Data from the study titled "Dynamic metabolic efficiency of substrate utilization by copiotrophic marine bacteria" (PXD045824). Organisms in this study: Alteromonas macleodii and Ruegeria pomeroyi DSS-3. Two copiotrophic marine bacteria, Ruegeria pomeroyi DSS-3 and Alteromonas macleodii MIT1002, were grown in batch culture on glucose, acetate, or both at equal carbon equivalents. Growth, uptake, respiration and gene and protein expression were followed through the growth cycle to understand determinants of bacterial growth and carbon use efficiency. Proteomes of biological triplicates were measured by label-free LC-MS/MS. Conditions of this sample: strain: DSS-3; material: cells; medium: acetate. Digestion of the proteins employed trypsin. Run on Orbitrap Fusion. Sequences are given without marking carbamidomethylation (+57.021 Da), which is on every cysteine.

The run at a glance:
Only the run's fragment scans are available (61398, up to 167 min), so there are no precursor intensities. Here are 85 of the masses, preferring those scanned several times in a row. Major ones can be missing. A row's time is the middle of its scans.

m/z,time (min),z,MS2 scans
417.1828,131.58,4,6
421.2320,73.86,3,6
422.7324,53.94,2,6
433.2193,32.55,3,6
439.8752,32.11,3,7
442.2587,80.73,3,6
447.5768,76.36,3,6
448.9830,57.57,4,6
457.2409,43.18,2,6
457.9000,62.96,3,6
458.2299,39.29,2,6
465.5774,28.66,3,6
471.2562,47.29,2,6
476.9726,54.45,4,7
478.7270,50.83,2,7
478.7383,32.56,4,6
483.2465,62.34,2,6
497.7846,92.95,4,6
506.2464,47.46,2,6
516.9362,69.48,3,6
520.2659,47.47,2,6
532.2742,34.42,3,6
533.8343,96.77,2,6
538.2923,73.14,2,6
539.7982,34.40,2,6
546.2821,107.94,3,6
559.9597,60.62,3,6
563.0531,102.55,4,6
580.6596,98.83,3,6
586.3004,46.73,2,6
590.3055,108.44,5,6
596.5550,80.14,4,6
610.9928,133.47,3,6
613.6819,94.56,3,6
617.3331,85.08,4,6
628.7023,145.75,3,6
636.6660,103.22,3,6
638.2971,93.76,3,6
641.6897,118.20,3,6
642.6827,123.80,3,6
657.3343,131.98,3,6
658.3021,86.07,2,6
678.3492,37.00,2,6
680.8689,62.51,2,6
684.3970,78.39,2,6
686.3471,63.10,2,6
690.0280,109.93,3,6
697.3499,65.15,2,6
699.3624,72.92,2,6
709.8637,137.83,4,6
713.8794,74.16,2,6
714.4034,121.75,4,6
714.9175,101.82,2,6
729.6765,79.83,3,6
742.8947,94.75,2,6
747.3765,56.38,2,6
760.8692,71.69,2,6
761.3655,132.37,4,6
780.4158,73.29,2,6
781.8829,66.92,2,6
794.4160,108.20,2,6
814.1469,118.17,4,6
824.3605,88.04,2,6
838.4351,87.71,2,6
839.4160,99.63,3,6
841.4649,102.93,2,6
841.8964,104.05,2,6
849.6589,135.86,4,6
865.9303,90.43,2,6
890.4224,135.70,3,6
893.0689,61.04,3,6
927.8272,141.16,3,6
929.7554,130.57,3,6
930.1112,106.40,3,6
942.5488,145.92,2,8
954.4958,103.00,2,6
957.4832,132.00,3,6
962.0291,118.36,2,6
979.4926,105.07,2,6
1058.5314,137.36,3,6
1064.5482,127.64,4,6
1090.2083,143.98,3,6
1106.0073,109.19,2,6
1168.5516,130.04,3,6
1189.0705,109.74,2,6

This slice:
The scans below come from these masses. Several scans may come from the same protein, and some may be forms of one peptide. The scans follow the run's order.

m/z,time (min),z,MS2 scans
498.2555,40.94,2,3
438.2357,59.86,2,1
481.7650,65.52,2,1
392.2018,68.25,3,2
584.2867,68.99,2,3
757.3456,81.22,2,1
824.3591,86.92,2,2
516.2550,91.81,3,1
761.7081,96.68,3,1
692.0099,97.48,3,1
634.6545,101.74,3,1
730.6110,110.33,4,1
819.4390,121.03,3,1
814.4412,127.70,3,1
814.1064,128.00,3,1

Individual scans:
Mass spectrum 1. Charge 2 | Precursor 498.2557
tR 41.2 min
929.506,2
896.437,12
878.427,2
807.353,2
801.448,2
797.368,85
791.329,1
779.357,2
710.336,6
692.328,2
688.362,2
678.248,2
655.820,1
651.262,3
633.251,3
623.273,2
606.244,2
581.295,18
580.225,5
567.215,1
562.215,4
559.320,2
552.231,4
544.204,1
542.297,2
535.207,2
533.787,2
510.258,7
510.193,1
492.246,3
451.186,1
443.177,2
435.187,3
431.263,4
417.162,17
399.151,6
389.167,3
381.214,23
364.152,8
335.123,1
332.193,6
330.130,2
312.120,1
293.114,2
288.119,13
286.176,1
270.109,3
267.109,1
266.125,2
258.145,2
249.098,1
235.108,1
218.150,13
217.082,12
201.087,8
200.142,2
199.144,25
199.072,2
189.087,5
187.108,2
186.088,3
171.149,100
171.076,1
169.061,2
Proposed sequence: VVSEAEYAK, probability 99%
Fragment matches: 171.149 (a2); 797.368 (y7); 199.144 (b2); 381.214 (y3); 581.295 (y5); 417.162 (int(SEAE)); 288.119 (int(SEA)); 218.150 (y2); 217.082 (int(SE)); 896.437 (y8); 201.087 (int(EA)); 364.152 (int(AEY)); 510.258 (y4); 710.336 (y6); 189.087 (int(SE-CO)); 270.109 (int(SEA-H2O)); 492.246 (y4-H2O); 435.187 (int(AEYA)); 293.114 (int(EY)); 330.130 (int(EAE)); 779.357 (y7-H2O); 199.072 (int(SE-H2O)); 187.108 (int(VS)); 878.427 (y8-H2O); 692.328 (y6-H2O); 286.176 (b3); 312.120 (int(EAE-H2O)); 235.108 (int(YA))

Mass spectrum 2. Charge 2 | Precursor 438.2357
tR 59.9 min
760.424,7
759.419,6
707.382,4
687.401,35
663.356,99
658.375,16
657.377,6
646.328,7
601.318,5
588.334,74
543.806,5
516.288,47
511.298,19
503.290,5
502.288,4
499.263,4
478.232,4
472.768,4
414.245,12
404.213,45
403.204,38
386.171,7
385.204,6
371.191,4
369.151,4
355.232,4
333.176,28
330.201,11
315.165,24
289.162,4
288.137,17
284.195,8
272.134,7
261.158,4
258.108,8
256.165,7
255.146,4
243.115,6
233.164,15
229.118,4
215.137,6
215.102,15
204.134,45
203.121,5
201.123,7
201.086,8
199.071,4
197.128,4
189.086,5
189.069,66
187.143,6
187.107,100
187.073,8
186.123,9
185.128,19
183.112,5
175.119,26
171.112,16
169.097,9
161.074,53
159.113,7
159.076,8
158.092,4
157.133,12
Proposed sequence: GMVALAEGK, probability 99%
Fragment matches: 187.107 (y2-NH3); 588.334 (y6); 189.069 (b2); 161.074 (a2); 204.134 (y2); 404.213 (y4); 687.401 (y7); 333.176 (y3); 315.165 (y3-H2O); 185.128 (int(AL)); 288.137 (b3); 171.112 (int(VA)); 157.133 (int(AL-CO)); 186.123 (y2-H2O); 201.086 (int(AE)); 258.108 (int(AEG)); 187.073 (int(EG)); 159.076 (int(EG-CO)); 284.195 (int(VAL)); 256.165 (int(ALA)); 371.191 (int(LAEG)); 355.232 (int(VALA))

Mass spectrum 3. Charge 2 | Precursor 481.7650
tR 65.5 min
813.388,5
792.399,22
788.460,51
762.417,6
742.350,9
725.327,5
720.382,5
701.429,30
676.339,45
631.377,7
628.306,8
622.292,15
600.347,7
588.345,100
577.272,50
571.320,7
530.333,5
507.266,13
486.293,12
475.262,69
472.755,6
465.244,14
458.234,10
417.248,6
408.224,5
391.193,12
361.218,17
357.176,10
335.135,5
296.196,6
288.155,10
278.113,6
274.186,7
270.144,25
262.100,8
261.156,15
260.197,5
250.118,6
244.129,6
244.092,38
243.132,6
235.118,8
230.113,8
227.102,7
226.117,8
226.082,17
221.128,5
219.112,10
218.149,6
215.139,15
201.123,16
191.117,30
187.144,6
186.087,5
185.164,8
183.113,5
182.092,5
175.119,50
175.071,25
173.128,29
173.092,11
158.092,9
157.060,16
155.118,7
Proposed sequence: SSSLLNSVR, probability 99%
Fragment matches: 588.345 (y5); 475.262 (y4); 788.460 (y7); 175.119 (y1); 244.092 (b3-H2O); 701.429 (y6); 173.128 (int(SL-CO)); 175.071 (b2); 270.144 (int(SSL-H2O)); 361.218 (y3); 201.123 (int(SL)); 157.060 (b2-H2O); 288.155 (int(SSL)); 357.176 (b4-H2O); 458.234 (y4-NH3); 158.092 (y1-NH3); 262.100 (b3); 571.320 (y5-NH3); 274.186 (y2); 472.755 (precursor-H2O^2); 183.113 (int(SL-H2O))
Likely interfering peptide: TAGLDAFNR/2 at m/z 482.75, with 173.092 (b2); 230.113 (b3); 507.266 (y4); 622.292 (y5); 792.399 (y7)

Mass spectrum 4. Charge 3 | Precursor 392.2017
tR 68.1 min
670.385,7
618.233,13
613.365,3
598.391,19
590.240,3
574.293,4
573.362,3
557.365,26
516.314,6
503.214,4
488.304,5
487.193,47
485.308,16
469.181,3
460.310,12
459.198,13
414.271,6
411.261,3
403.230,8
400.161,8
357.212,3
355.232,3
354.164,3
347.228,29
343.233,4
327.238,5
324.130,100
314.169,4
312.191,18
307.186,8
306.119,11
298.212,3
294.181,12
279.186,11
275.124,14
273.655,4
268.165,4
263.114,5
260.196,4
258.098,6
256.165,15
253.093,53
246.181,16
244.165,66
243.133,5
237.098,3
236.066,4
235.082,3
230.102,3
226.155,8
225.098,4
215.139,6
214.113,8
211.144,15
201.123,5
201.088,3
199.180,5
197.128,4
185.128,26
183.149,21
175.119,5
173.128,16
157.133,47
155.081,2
Proposed sequence: DHAYMPITVK, probability 99%
Fragment matches: 324.130 (b3); 253.093 (b2); 487.193 (b4); 347.228 (y3); 557.365 (y5); 183.149 (int(PI-CO)); 312.191 (int(PIT)); 246.181 (y2); 173.128 (int(TV-CO)); 211.144 (int(PI)); 459.198 (a4); 618.233 (b5); 460.310 (y4); 294.181 (int(PIT-H2O)); 306.119 (b3-H2O); 279.186 (y5^2); 215.139 (int(IT)); 201.123 (int(TV)); 197.128 (int(IT-H2O)); 225.098 (a2); 469.181 (b4-H2O); 411.261 (int(PITV)); 235.082 (b2-H2O); 590.240 (a5)
Likely interfering peptide: ALLAAVPK/2 at m/z 391.76, with 185.128 (b2); 244.165 (y2); 298.212 (b3); 343.233 (y3); 414.271 (y4); 485.308 (y5); 598.391 (y6)

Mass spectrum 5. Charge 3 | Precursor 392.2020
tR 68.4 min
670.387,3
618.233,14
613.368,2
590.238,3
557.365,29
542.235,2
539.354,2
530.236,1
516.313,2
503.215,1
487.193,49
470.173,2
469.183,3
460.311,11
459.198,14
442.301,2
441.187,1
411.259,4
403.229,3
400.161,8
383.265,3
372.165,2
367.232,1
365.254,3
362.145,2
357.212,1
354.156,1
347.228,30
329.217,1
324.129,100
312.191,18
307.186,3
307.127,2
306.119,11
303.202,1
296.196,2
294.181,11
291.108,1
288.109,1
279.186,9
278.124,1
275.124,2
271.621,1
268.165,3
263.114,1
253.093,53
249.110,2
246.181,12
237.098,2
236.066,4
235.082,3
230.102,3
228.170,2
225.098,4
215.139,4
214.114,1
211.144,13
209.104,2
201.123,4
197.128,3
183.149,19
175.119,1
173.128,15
The same precursor as scan 4 and at about the same time. The peaks in common include scan 4's b3, b4, b5, y2, y3, y4, y5 and y5^2.
Proposed sequence: DHAYMPITVK, probability 99%
Fragment matches: 324.129 (b3); 253.093 (b2); 487.193 (b4); 347.228 (y3); 557.365 (y5); 183.149 (int(PI-CO)); 312.191 (int(PIT)); 173.128 (int(TV-CO)); 459.198 (a4); 618.233 (b5); 211.144 (int(PI)); 246.181 (y2); 460.311 (y4); 294.181 (int(PIT-H2O)); 306.119 (b3-H2O); 279.186 (y5^2); 225.098 (a2); 215.139 (int(IT)); 201.123 (int(TV)); 411.259 (int(PITV)); 590.238 (a5); 469.183 (b4-H2O); 235.082 (b2-H2O); 197.128 (int(IT-H2O)); 539.354 (y5-H2O); 442.301 (y4-H2O); 209.104 (int(HA)); 228.170 (y2-H2O); 372.165 (int(HAY)); 329.217 (y3-H2O)

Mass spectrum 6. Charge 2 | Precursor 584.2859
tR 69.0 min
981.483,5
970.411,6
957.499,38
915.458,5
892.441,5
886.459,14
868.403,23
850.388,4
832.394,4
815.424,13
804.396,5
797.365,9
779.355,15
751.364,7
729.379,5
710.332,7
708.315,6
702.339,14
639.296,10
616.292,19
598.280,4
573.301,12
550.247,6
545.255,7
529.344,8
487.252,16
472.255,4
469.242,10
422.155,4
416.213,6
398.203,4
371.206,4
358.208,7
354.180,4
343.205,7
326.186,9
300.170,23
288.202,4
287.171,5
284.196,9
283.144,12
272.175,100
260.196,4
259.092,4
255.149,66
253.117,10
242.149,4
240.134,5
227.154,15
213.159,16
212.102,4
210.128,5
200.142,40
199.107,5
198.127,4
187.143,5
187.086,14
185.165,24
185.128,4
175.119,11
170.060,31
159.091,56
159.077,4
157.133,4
Proposed sequence: WLASAKEEYA, probability 99%
Fragment matches: 272.175 (a2); 159.091 (imm W); 868.403 (y8); 300.170 (b2); 779.355 (y7-H2O); 639.296 (y5); 253.117 (y2); 797.365 (y7); 358.208 (int(ASAK)); 710.332 (y6); 550.247 (int(KEEY)); 416.213 (int(SAKE)); 287.171 (int(SAK)); 981.483 (y9); 915.458 (b8); 371.206 (b3); 850.388 (y8-H2O); 422.155 (int(EEY))

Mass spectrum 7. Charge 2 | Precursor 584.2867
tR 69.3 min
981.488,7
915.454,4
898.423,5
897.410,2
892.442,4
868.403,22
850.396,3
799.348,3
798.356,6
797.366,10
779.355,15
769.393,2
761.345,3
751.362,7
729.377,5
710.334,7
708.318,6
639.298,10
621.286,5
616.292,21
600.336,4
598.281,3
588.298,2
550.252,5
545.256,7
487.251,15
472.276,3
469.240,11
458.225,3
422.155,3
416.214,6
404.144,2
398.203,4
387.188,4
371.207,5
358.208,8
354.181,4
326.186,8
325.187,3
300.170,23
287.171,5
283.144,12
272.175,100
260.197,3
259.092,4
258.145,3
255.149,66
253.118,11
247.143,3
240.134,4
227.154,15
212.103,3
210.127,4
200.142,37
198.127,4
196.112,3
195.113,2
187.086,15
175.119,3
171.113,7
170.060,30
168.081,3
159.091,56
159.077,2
The same precursor as scan 6 and at about the same time. The peaks in common include scan 6's b3, b8, y2, y5, y6, y7, y8 and y9.
Proposed sequence: WLASAKEEYA, probability 99%
Fragment matches: 272.175 (a2); 159.091 (imm W); 300.170 (b2); 868.403 (y8); 779.355 (y7-H2O); 253.118 (y2); 797.366 (y7); 639.298 (y5); 358.208 (int(ASAK)); 981.488 (y9); 710.334 (y6); 416.214 (int(SAKE)); 371.207 (b3); 287.171 (int(SAK)); 550.252 (int(KEEY)); 621.286 (y5-H2O); 898.423 (b8-NH3); 240.134 (int(KE-H2O)); 915.454 (b8); 259.092 (int(EE)); 387.188 (int(KEE)); 422.155 (int(EEY)); 458.225 (int(AKEE)); 850.396 (y8-H2O); 258.145 (int(KE)); 404.144 (int(EEY-H2O)); 159.077 (int(AS)); 769.393 (b7-NH3)

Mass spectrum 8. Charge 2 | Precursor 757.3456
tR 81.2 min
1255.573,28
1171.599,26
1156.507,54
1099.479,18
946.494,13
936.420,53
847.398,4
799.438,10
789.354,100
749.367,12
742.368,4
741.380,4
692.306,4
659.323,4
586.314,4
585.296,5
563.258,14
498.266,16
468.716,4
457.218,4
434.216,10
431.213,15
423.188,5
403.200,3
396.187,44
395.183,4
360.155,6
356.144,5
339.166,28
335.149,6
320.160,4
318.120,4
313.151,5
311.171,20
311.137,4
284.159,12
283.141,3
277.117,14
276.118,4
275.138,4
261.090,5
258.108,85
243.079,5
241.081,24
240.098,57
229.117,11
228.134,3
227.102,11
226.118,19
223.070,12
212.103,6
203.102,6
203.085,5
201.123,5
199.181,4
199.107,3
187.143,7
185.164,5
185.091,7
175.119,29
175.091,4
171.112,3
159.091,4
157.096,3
Proposed sequence: EQVGYFPEEVCR at M+1, probability 99%
Fragment matches: 789.354 (y6); 258.108 (b2); 240.098 (b2-H2O); 1156.507 (y9); 936.420 (y7); 396.187 (b4-H2O); 175.119 (y1); 339.166 (b3-H2O); 1255.573 (y10); 241.081 (b2-NH3); 1099.479 (y8); 563.258 (y4); 229.117 (int(EV)); 227.102 (int(PE)); 434.216 (y3); 335.149 (y2); 356.144 (int(PEE)); 201.123 (int(EV-CO)); 395.183 (y6^2); 468.716 (y7^2); 311.137 (int(YF)); 692.306 (y5); 320.160 (int(VGY)); 318.120 (y2-NH3); 199.107 (int(PE-CO)); 157.096 (int(VG)); 228.134 (int(QV))

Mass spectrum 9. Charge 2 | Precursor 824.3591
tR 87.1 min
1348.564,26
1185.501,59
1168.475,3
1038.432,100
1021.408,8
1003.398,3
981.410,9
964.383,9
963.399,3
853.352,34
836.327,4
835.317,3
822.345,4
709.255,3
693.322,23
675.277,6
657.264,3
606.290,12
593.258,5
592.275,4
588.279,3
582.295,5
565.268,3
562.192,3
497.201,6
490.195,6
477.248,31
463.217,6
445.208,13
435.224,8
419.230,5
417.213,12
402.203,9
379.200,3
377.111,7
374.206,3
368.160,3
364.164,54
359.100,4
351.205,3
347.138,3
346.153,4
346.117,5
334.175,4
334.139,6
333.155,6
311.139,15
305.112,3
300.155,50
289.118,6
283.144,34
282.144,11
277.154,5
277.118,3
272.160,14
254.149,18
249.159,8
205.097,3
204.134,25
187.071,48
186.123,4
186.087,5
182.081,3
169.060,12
Proposed sequence: EGIYFGQCSELCGK, probability 99%
Fragment matches: 1038.432 (y9); 1185.501 (y10); 364.164 (y3); 300.155 (b3); 187.071 (b2); 853.352 (y7); 283.144 (int(YF-CO)); 477.248 (y4); 1348.564 (y11); 204.134 (y2); 693.322 (y6); 311.139 (int(YF)); 272.160 (a3); 445.208 (b4-H2O); 606.290 (y5); 169.060 (b2-H2O); 282.144 (b3-H2O); 964.383 (y8-NH3); 981.410 (y8); 1021.408 (y9-NH3); 435.224 (a4); 249.159 (int(IY-CO)); 377.111 (int(CSE)); 463.217 (b4); 333.155 (int(FGQ)); 490.195 (int(CSEL)); 593.258 (y10^2); 346.117 (int(GQC)); 277.154 (int(IY)); 186.087 (int(GQ)); 186.123 (y2-H2O); 359.100 (int(CSE-H2O)); 592.275 (b5-H2O); 836.327 (y7-NH3); 346.153 (y3-H2O); 334.175 (int(GIY)); 1168.475 (y10-NH3); 963.399 (y8-H2O); 347.138 (y3-NH3); 588.279 (y5-H2O); 368.160 (int(YFG)); 205.097 (int(FG))

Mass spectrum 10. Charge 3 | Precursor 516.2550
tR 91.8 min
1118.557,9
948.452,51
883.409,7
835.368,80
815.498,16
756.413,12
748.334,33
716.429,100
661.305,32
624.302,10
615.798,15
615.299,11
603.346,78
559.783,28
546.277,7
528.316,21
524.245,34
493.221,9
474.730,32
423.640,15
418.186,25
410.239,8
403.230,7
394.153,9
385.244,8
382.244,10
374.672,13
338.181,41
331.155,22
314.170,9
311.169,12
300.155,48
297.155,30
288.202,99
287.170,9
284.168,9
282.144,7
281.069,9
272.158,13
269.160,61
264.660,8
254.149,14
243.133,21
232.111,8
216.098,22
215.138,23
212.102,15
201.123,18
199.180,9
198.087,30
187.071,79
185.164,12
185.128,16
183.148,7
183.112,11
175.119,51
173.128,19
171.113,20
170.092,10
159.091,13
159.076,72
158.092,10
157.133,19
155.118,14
Proposed sequence: DALEGILSSHGEYR, probability 99%
Fragment matches: 835.368 (y7); 187.071 (b2); 159.076 (a2); 948.452 (y8); 175.119 (y1); 300.155 (b3); 338.181 (y2); 524.245 (y4); 748.334 (y6); 661.305 (y5); 474.730 (y8^2); 559.783 (y10^2); 418.186 (y7^2); 215.138 (int(LE-CO)); 331.155 (y5^2); 243.133 (int(LE)); 171.113 (int(GI)); 157.133 (int(AL-CO)); 173.128 (int(LS-CO)); 201.123 (int(LS)); 185.128 (int(AL)); 615.798 (y11-H2O^2 iso1); 272.158 (a3); 374.672 (y6^2); 183.112 (int(LS-H2O)); 615.299 (y11-H2O^2); 158.092 (y1-NH3); 624.302 (y11^2); 1118.557 (y10); 314.170 (int(ALE)); 282.144 (b3-H2O)
Likely interfering peptide: GGTVLSLDLR/2 at m/z 515.80, with 216.098 (b3); 288.202 (y2); 403.230 (y3); 603.346 (y5); 716.429 (y6); 815.498 (y7)

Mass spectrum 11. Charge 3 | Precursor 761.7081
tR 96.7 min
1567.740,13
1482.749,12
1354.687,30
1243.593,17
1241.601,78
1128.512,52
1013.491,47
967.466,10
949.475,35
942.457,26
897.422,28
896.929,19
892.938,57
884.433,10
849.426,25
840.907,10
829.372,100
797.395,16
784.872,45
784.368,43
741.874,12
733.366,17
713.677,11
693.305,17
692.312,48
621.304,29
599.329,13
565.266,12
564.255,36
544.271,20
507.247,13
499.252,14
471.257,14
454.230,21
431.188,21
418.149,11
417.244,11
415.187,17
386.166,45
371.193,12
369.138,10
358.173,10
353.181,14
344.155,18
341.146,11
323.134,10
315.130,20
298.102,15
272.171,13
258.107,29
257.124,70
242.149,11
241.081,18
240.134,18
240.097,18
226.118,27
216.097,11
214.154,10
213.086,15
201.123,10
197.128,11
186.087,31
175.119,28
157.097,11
Proposed sequence: AGQELSSQQILDAIHQCQTR, probability 99%
Fragment matches: 829.372 (y6); 1241.601 (y10); 257.124 (b3); 892.938 (y15^2); 1128.512 (y9); 692.312 (y5); 1013.491 (y8); 386.166 (b4); 564.255 (y4); 949.475 (y16^2); 186.087 (int(GQ)); 1354.687 (y11); 621.304 (y10^2); 258.107 (int(QE)); 175.119 (y1); 942.457 (y7); 849.426 (y14^2); 431.188 (int(SSQQ)); 315.130 (int(GQE)); 240.097 (b3-NH3); 344.155 (int(SQQ)); 733.366 (y12-NH3^2); 415.187 (y6^2); 797.395 (y13-NH3^2); 499.252 (b5); 353.181 (int(QEL-H2O)); 471.257 (a5); 507.247 (y8^2); 741.874 (y12^2); 1482.749 (y12); 371.193 (int(QEL)); 216.097 (int(SQ)); 242.149 (int(QI)); 214.154 (int(QI-CO)); 358.173 (a4); 840.907 (y14-NH3^2); 201.123 (int(LS)); 369.138 (b4-NH3)

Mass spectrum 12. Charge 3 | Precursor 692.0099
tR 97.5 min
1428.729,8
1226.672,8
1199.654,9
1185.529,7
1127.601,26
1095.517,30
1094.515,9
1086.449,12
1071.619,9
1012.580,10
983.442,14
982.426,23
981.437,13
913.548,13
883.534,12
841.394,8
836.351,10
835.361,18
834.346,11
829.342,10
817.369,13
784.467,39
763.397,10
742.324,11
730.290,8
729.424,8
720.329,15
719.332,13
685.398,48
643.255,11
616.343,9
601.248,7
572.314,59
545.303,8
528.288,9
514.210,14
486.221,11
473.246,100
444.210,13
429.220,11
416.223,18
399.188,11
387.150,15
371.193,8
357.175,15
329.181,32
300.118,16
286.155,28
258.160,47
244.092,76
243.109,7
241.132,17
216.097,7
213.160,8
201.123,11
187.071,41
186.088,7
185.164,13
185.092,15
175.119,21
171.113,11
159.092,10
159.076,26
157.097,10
Proposed sequence: no reliable match

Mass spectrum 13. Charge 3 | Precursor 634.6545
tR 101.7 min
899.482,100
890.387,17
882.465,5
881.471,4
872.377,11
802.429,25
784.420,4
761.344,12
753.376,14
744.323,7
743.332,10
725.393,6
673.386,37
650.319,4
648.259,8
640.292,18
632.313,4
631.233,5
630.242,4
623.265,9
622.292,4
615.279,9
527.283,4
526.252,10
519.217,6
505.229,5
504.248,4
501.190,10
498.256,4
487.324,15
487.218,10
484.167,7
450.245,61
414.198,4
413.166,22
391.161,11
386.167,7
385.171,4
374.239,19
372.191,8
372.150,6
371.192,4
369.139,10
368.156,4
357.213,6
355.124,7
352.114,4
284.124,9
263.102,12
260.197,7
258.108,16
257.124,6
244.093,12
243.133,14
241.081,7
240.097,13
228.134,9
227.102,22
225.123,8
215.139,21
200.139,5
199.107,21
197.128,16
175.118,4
Proposed sequence: ELFDQQEIPEGEINIK, probability 99%
Fragment matches: 899.482 (y8); 450.245 (y8^2); 673.386 (y6); 802.429 (y7); 413.166 (int(PEGE)); 227.102 (int(PE)); 215.139 (a2); 199.107 (int(PE-CO)); 374.239 (y3); 640.292 (int(PEGEIN)); 890.387 (b7); 258.108 (int(QE)); 487.324 (y4); 243.133 (b2); 240.097 (int(QE-H2O)); 761.344 (b6); 244.093 (int(DQ)); 263.102 (int(FD)); 391.161 (int(FDQ)); 872.377 (b7-H2O); 526.252 (int(PEGEI)); 487.218 (b4-H2O); 743.332 (b6-H2O); 501.190 (int(DQQE)); 228.134 (int(IN)); 284.124 (int(PEG)); 615.279 (b5-H2O); 372.191 (b3-H2O); 225.123 (b2-H2O); 386.167 (int(QQE)); 744.323 (b6-NH3); 260.197 (y2); 372.150 (int(DQQ)); 257.124 (int(QQ)); 357.213 (y3-NH3); 519.217 (int(FDQQ)); 505.229 (b4); 200.139 (int(IN-CO)); 881.471 (y8-H2O); 504.248 (int(LFDQ)); 784.420 (y7-H2O); 414.198 (int(GEIN)); 371.192 (int(QEI)); 368.156 (int(QQE-H2O))

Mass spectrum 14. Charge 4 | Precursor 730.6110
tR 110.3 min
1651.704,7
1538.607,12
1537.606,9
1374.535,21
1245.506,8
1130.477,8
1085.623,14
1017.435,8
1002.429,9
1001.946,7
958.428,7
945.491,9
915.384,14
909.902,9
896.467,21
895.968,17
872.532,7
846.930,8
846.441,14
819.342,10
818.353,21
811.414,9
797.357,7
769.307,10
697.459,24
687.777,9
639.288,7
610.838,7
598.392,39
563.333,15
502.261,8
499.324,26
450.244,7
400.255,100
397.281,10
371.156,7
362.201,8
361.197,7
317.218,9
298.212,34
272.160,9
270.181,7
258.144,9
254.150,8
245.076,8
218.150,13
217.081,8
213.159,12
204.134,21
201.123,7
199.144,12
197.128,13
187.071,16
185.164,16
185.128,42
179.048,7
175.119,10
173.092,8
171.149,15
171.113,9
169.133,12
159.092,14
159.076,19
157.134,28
Proposed sequence: DALEEHGYSQDEYLLATDTAVVVPVGK, probability 99%
Fragment matches: 400.255 (y4); 185.128 (int(AL)); 598.392 (y6); 298.212 (int(LLA)); 157.134 (int(AL-CO)); 499.324 (y5); 697.459 (y7); 204.134 (y2); 1374.535 (b12); 159.076 (a2); 187.071 (b2); 171.149 (int(VV-CO)); 915.384 (b8); 1085.623 (y11); 197.128 (int(VP)); 169.133 (int(VP-CO)); 1538.607 (b13 iso1); 199.144 (int(VV)); 769.307 (b13^2); 272.160 (a3); 1537.606 (b13); 171.113 (int(AV)); 687.777 (b12^2); 245.076 (int(DE)); 173.092 (int(AT)); 254.150 (int(PVG)); 1245.506 (b11); 217.081 (int(TD)); 1017.435 (b18-NH3^2); 1130.477 (b10); 270.181 (int(AVV))

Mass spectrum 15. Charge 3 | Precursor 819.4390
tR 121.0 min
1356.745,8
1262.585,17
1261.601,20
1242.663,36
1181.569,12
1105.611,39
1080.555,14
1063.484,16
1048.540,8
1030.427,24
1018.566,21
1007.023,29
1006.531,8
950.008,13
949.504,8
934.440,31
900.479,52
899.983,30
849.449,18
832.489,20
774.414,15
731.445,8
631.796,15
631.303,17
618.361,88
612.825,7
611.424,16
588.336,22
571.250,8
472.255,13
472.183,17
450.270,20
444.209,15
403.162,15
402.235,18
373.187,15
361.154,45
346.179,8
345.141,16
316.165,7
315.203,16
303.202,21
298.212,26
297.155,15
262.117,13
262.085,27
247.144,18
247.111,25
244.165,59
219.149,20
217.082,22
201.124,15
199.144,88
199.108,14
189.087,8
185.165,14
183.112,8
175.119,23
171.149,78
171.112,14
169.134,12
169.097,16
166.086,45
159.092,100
Proposed sequence: VVVM(+15.99)NVTGADVIHSWTIPAFGVK, probability 99%
Fragment matches: 159.092 (imm W); 199.144 (b2); 618.361 (y6); 171.149 (a2); 900.479 (y17^2 iso1); 361.154 (int(VM(+15.99)N)); 1105.611 (y10); 1242.663 (y11); 899.983 (y17^2); 262.085 (int(M(+15.99)N)); 298.212 (b3); 247.111 (int(VM(+15.99))); 1018.566 (y9); 303.202 (y3); 832.489 (y8); 450.270 (y4); 849.449 (y16^2); 169.097 (int(PA)); 345.141 (int(TGAD)); 373.187 (int(PAFG)); 201.124 (int(VT)); 950.008 (y18^2 iso1); 472.255 (int(PAFGV)); 949.504 (y18^2); 731.445 (y7); 346.179 (int(VVM(+15.99))); 1006.531 (y19^2); 183.112 (int(VT-H2O)); 316.165 (int(PAF)); 612.825 (y11-H2O^2)
Likely interfering peptide: TDWSVFVEDNPTECWSVSAPK/3 at m/z 818.70, with 217.082 (b2); 244.165 (y2); 315.203 (y3); 402.235 (y4); 403.162 (b3); 588.336 (y6); 774.414 (y7); 934.440 (y8); 1063.484 (y9)

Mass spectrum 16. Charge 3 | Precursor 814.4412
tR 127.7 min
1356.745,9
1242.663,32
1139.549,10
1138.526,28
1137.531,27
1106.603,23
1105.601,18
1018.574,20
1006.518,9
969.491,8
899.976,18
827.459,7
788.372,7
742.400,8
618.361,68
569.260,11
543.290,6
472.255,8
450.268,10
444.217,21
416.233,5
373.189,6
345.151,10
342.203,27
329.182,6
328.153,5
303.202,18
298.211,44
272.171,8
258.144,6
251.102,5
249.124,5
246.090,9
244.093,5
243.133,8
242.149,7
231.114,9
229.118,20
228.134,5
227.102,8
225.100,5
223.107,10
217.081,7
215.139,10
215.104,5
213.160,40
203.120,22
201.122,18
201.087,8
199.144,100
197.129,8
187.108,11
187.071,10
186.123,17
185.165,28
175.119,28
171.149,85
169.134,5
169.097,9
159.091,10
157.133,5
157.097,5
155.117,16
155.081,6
Proposed sequence: VVVMNVTGADVIHSWTIPAFGVK at M+1, probability 99%
Fragment matches: 199.144 (b2); 171.149 (a2); 618.361 (y6); 298.211 (b3); 213.160 (int(VI)); 1242.663 (y11); 185.165 (int(VI-CO)); 1106.603 (y10 iso1); 203.120 (int(VM-CO)); 1018.574 (y9); 201.122 (int(VT)); 303.202 (y3); 899.976 (y17^2); 1105.601 (y10); 187.108 (int(DV-CO)); 215.139 (int(TI)); 159.091 (imm W); 187.071 (int(AD)); 450.268 (y4); 246.090 (int(MN)); 231.114 (int(VM)); 1006.518 (y19^2); 169.097 (int(PA)); 197.129 (int(TI-H2O)); 472.255 (int(PAFGV)); 258.144 (int(VTG)); 543.290 (b5); 329.182 (int(VTGA)); 215.104 (int(DV)); 225.100 (int(HS)); 157.097 (int(GV)); 244.093 (int(GAD))

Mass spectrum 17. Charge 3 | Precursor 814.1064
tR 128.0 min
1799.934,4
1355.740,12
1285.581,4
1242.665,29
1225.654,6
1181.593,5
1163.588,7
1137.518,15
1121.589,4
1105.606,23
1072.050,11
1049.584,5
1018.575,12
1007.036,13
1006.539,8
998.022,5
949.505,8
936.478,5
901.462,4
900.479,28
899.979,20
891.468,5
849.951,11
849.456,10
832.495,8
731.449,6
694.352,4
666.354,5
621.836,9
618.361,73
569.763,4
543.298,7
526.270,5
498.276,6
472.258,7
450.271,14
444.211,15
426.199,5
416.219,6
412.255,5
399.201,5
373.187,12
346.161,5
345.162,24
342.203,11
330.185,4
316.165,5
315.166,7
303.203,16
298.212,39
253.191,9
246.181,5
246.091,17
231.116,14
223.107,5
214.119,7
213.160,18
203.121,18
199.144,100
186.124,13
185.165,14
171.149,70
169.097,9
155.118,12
Relative to scan 15, the neutral mass is about 16.00 Da lighter. Recurring here: scan 15's y8, y9, y10, y11, y16^2, y17^2, y18^2 and y19^2.
Proposed sequence: VVVMNVTGADVIHSWTIPAFGVK, probability 99%
Fragment matches: 199.144 (b2); 618.361 (y6); 171.149 (a2); 298.212 (b3); 1242.665 (y11); 900.479 (y17^2 iso1); 345.162 (int(VMN)); 1105.606 (y10); 899.979 (y17^2); 203.121 (int(VM-CO)); 213.160 (int(VI)); 246.091 (int(MN)); 303.203 (y3); 185.165 (int(VI-CO)); 450.271 (y4); 231.116 (int(VM)); 1007.036 (y19^2 iso1); 186.124 (int(NV-CO)); 373.187 (int(PAFG)); 1355.740 (y12); 1018.575 (y9); 849.951 (y16^2 iso1); 1072.050 (y20^2); 849.456 (y16^2); 169.097 (int(PA)); 621.836 (y11^2); 1006.539 (y19^2); 949.505 (y18^2); 832.495 (y8); 214.119 (int(NV)); 543.298 (b5); 472.258 (int(PAFGV)); 315.166 (int(NVT)); 731.449 (y7); 891.468 (y17-NH3^2); 526.270 (b5-NH3); 998.022 (y19-NH3^2); 316.165 (int(PAF)); 246.181 (y2); 1121.589 (y21^2); 330.185 (int(VVM))

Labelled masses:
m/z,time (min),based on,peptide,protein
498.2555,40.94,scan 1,VVSEAEYAK,ctaC
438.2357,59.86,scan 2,GMVALAEGK,Uncharacterized protein (Q5LLD9)
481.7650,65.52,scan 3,SSSLLNSVR,Uncharacterized protein (Q5LLD9)
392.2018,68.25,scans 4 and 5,DHAYMPITVK,ctaC
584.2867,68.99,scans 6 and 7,WLASAKEEYA,ctaC
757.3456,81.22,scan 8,EQVGYFPEEVCR at M+1,Uncharacterized protein (Q5LLD9)
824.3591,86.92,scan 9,EGIYFGQCSELCGK,ctaC
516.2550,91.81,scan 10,DALEGILSSHGEYR,Uncharacterized protein (Q5LLD9)
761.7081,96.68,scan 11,AGQELSSQQILDAIHQCQTR,Uncharacterized protein (Q5LLD9)
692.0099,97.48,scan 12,no label,-
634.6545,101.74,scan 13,ELFDQQEIPEGEINIK,ctaC
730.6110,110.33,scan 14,DALEEHGYSQDEYLLATDTAVVVPVGK,ctaC
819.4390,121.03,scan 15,VVVM(+15.99)NVTGADVIHSWTIPAFGVK,ctaC
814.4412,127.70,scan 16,VVVMNVTGADVIHSWTIPAFGVK at M+1,ctaC
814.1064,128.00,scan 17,VVVMNVTGADVIHSWTIPAFGVK,ctaC

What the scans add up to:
- Scans 1, 4, 5, 6, 7, 9, 13, 14, 15, 16 and 17: 7 peptides of Cytochrome c oxidase subunit 2 (ctaC, Q5LNX7). These scans cover residues 116-131, 158-207 and 225-267 of its 278 residues.
- Scans 2, 3, 8, 10 and 11: 5 peptides of Uncharacterized protein (SPOA0088, Q5LLD9). These scans cover residues 27-35, 173-192, 209-222, 230-238 and 256-267 of its 767 residues.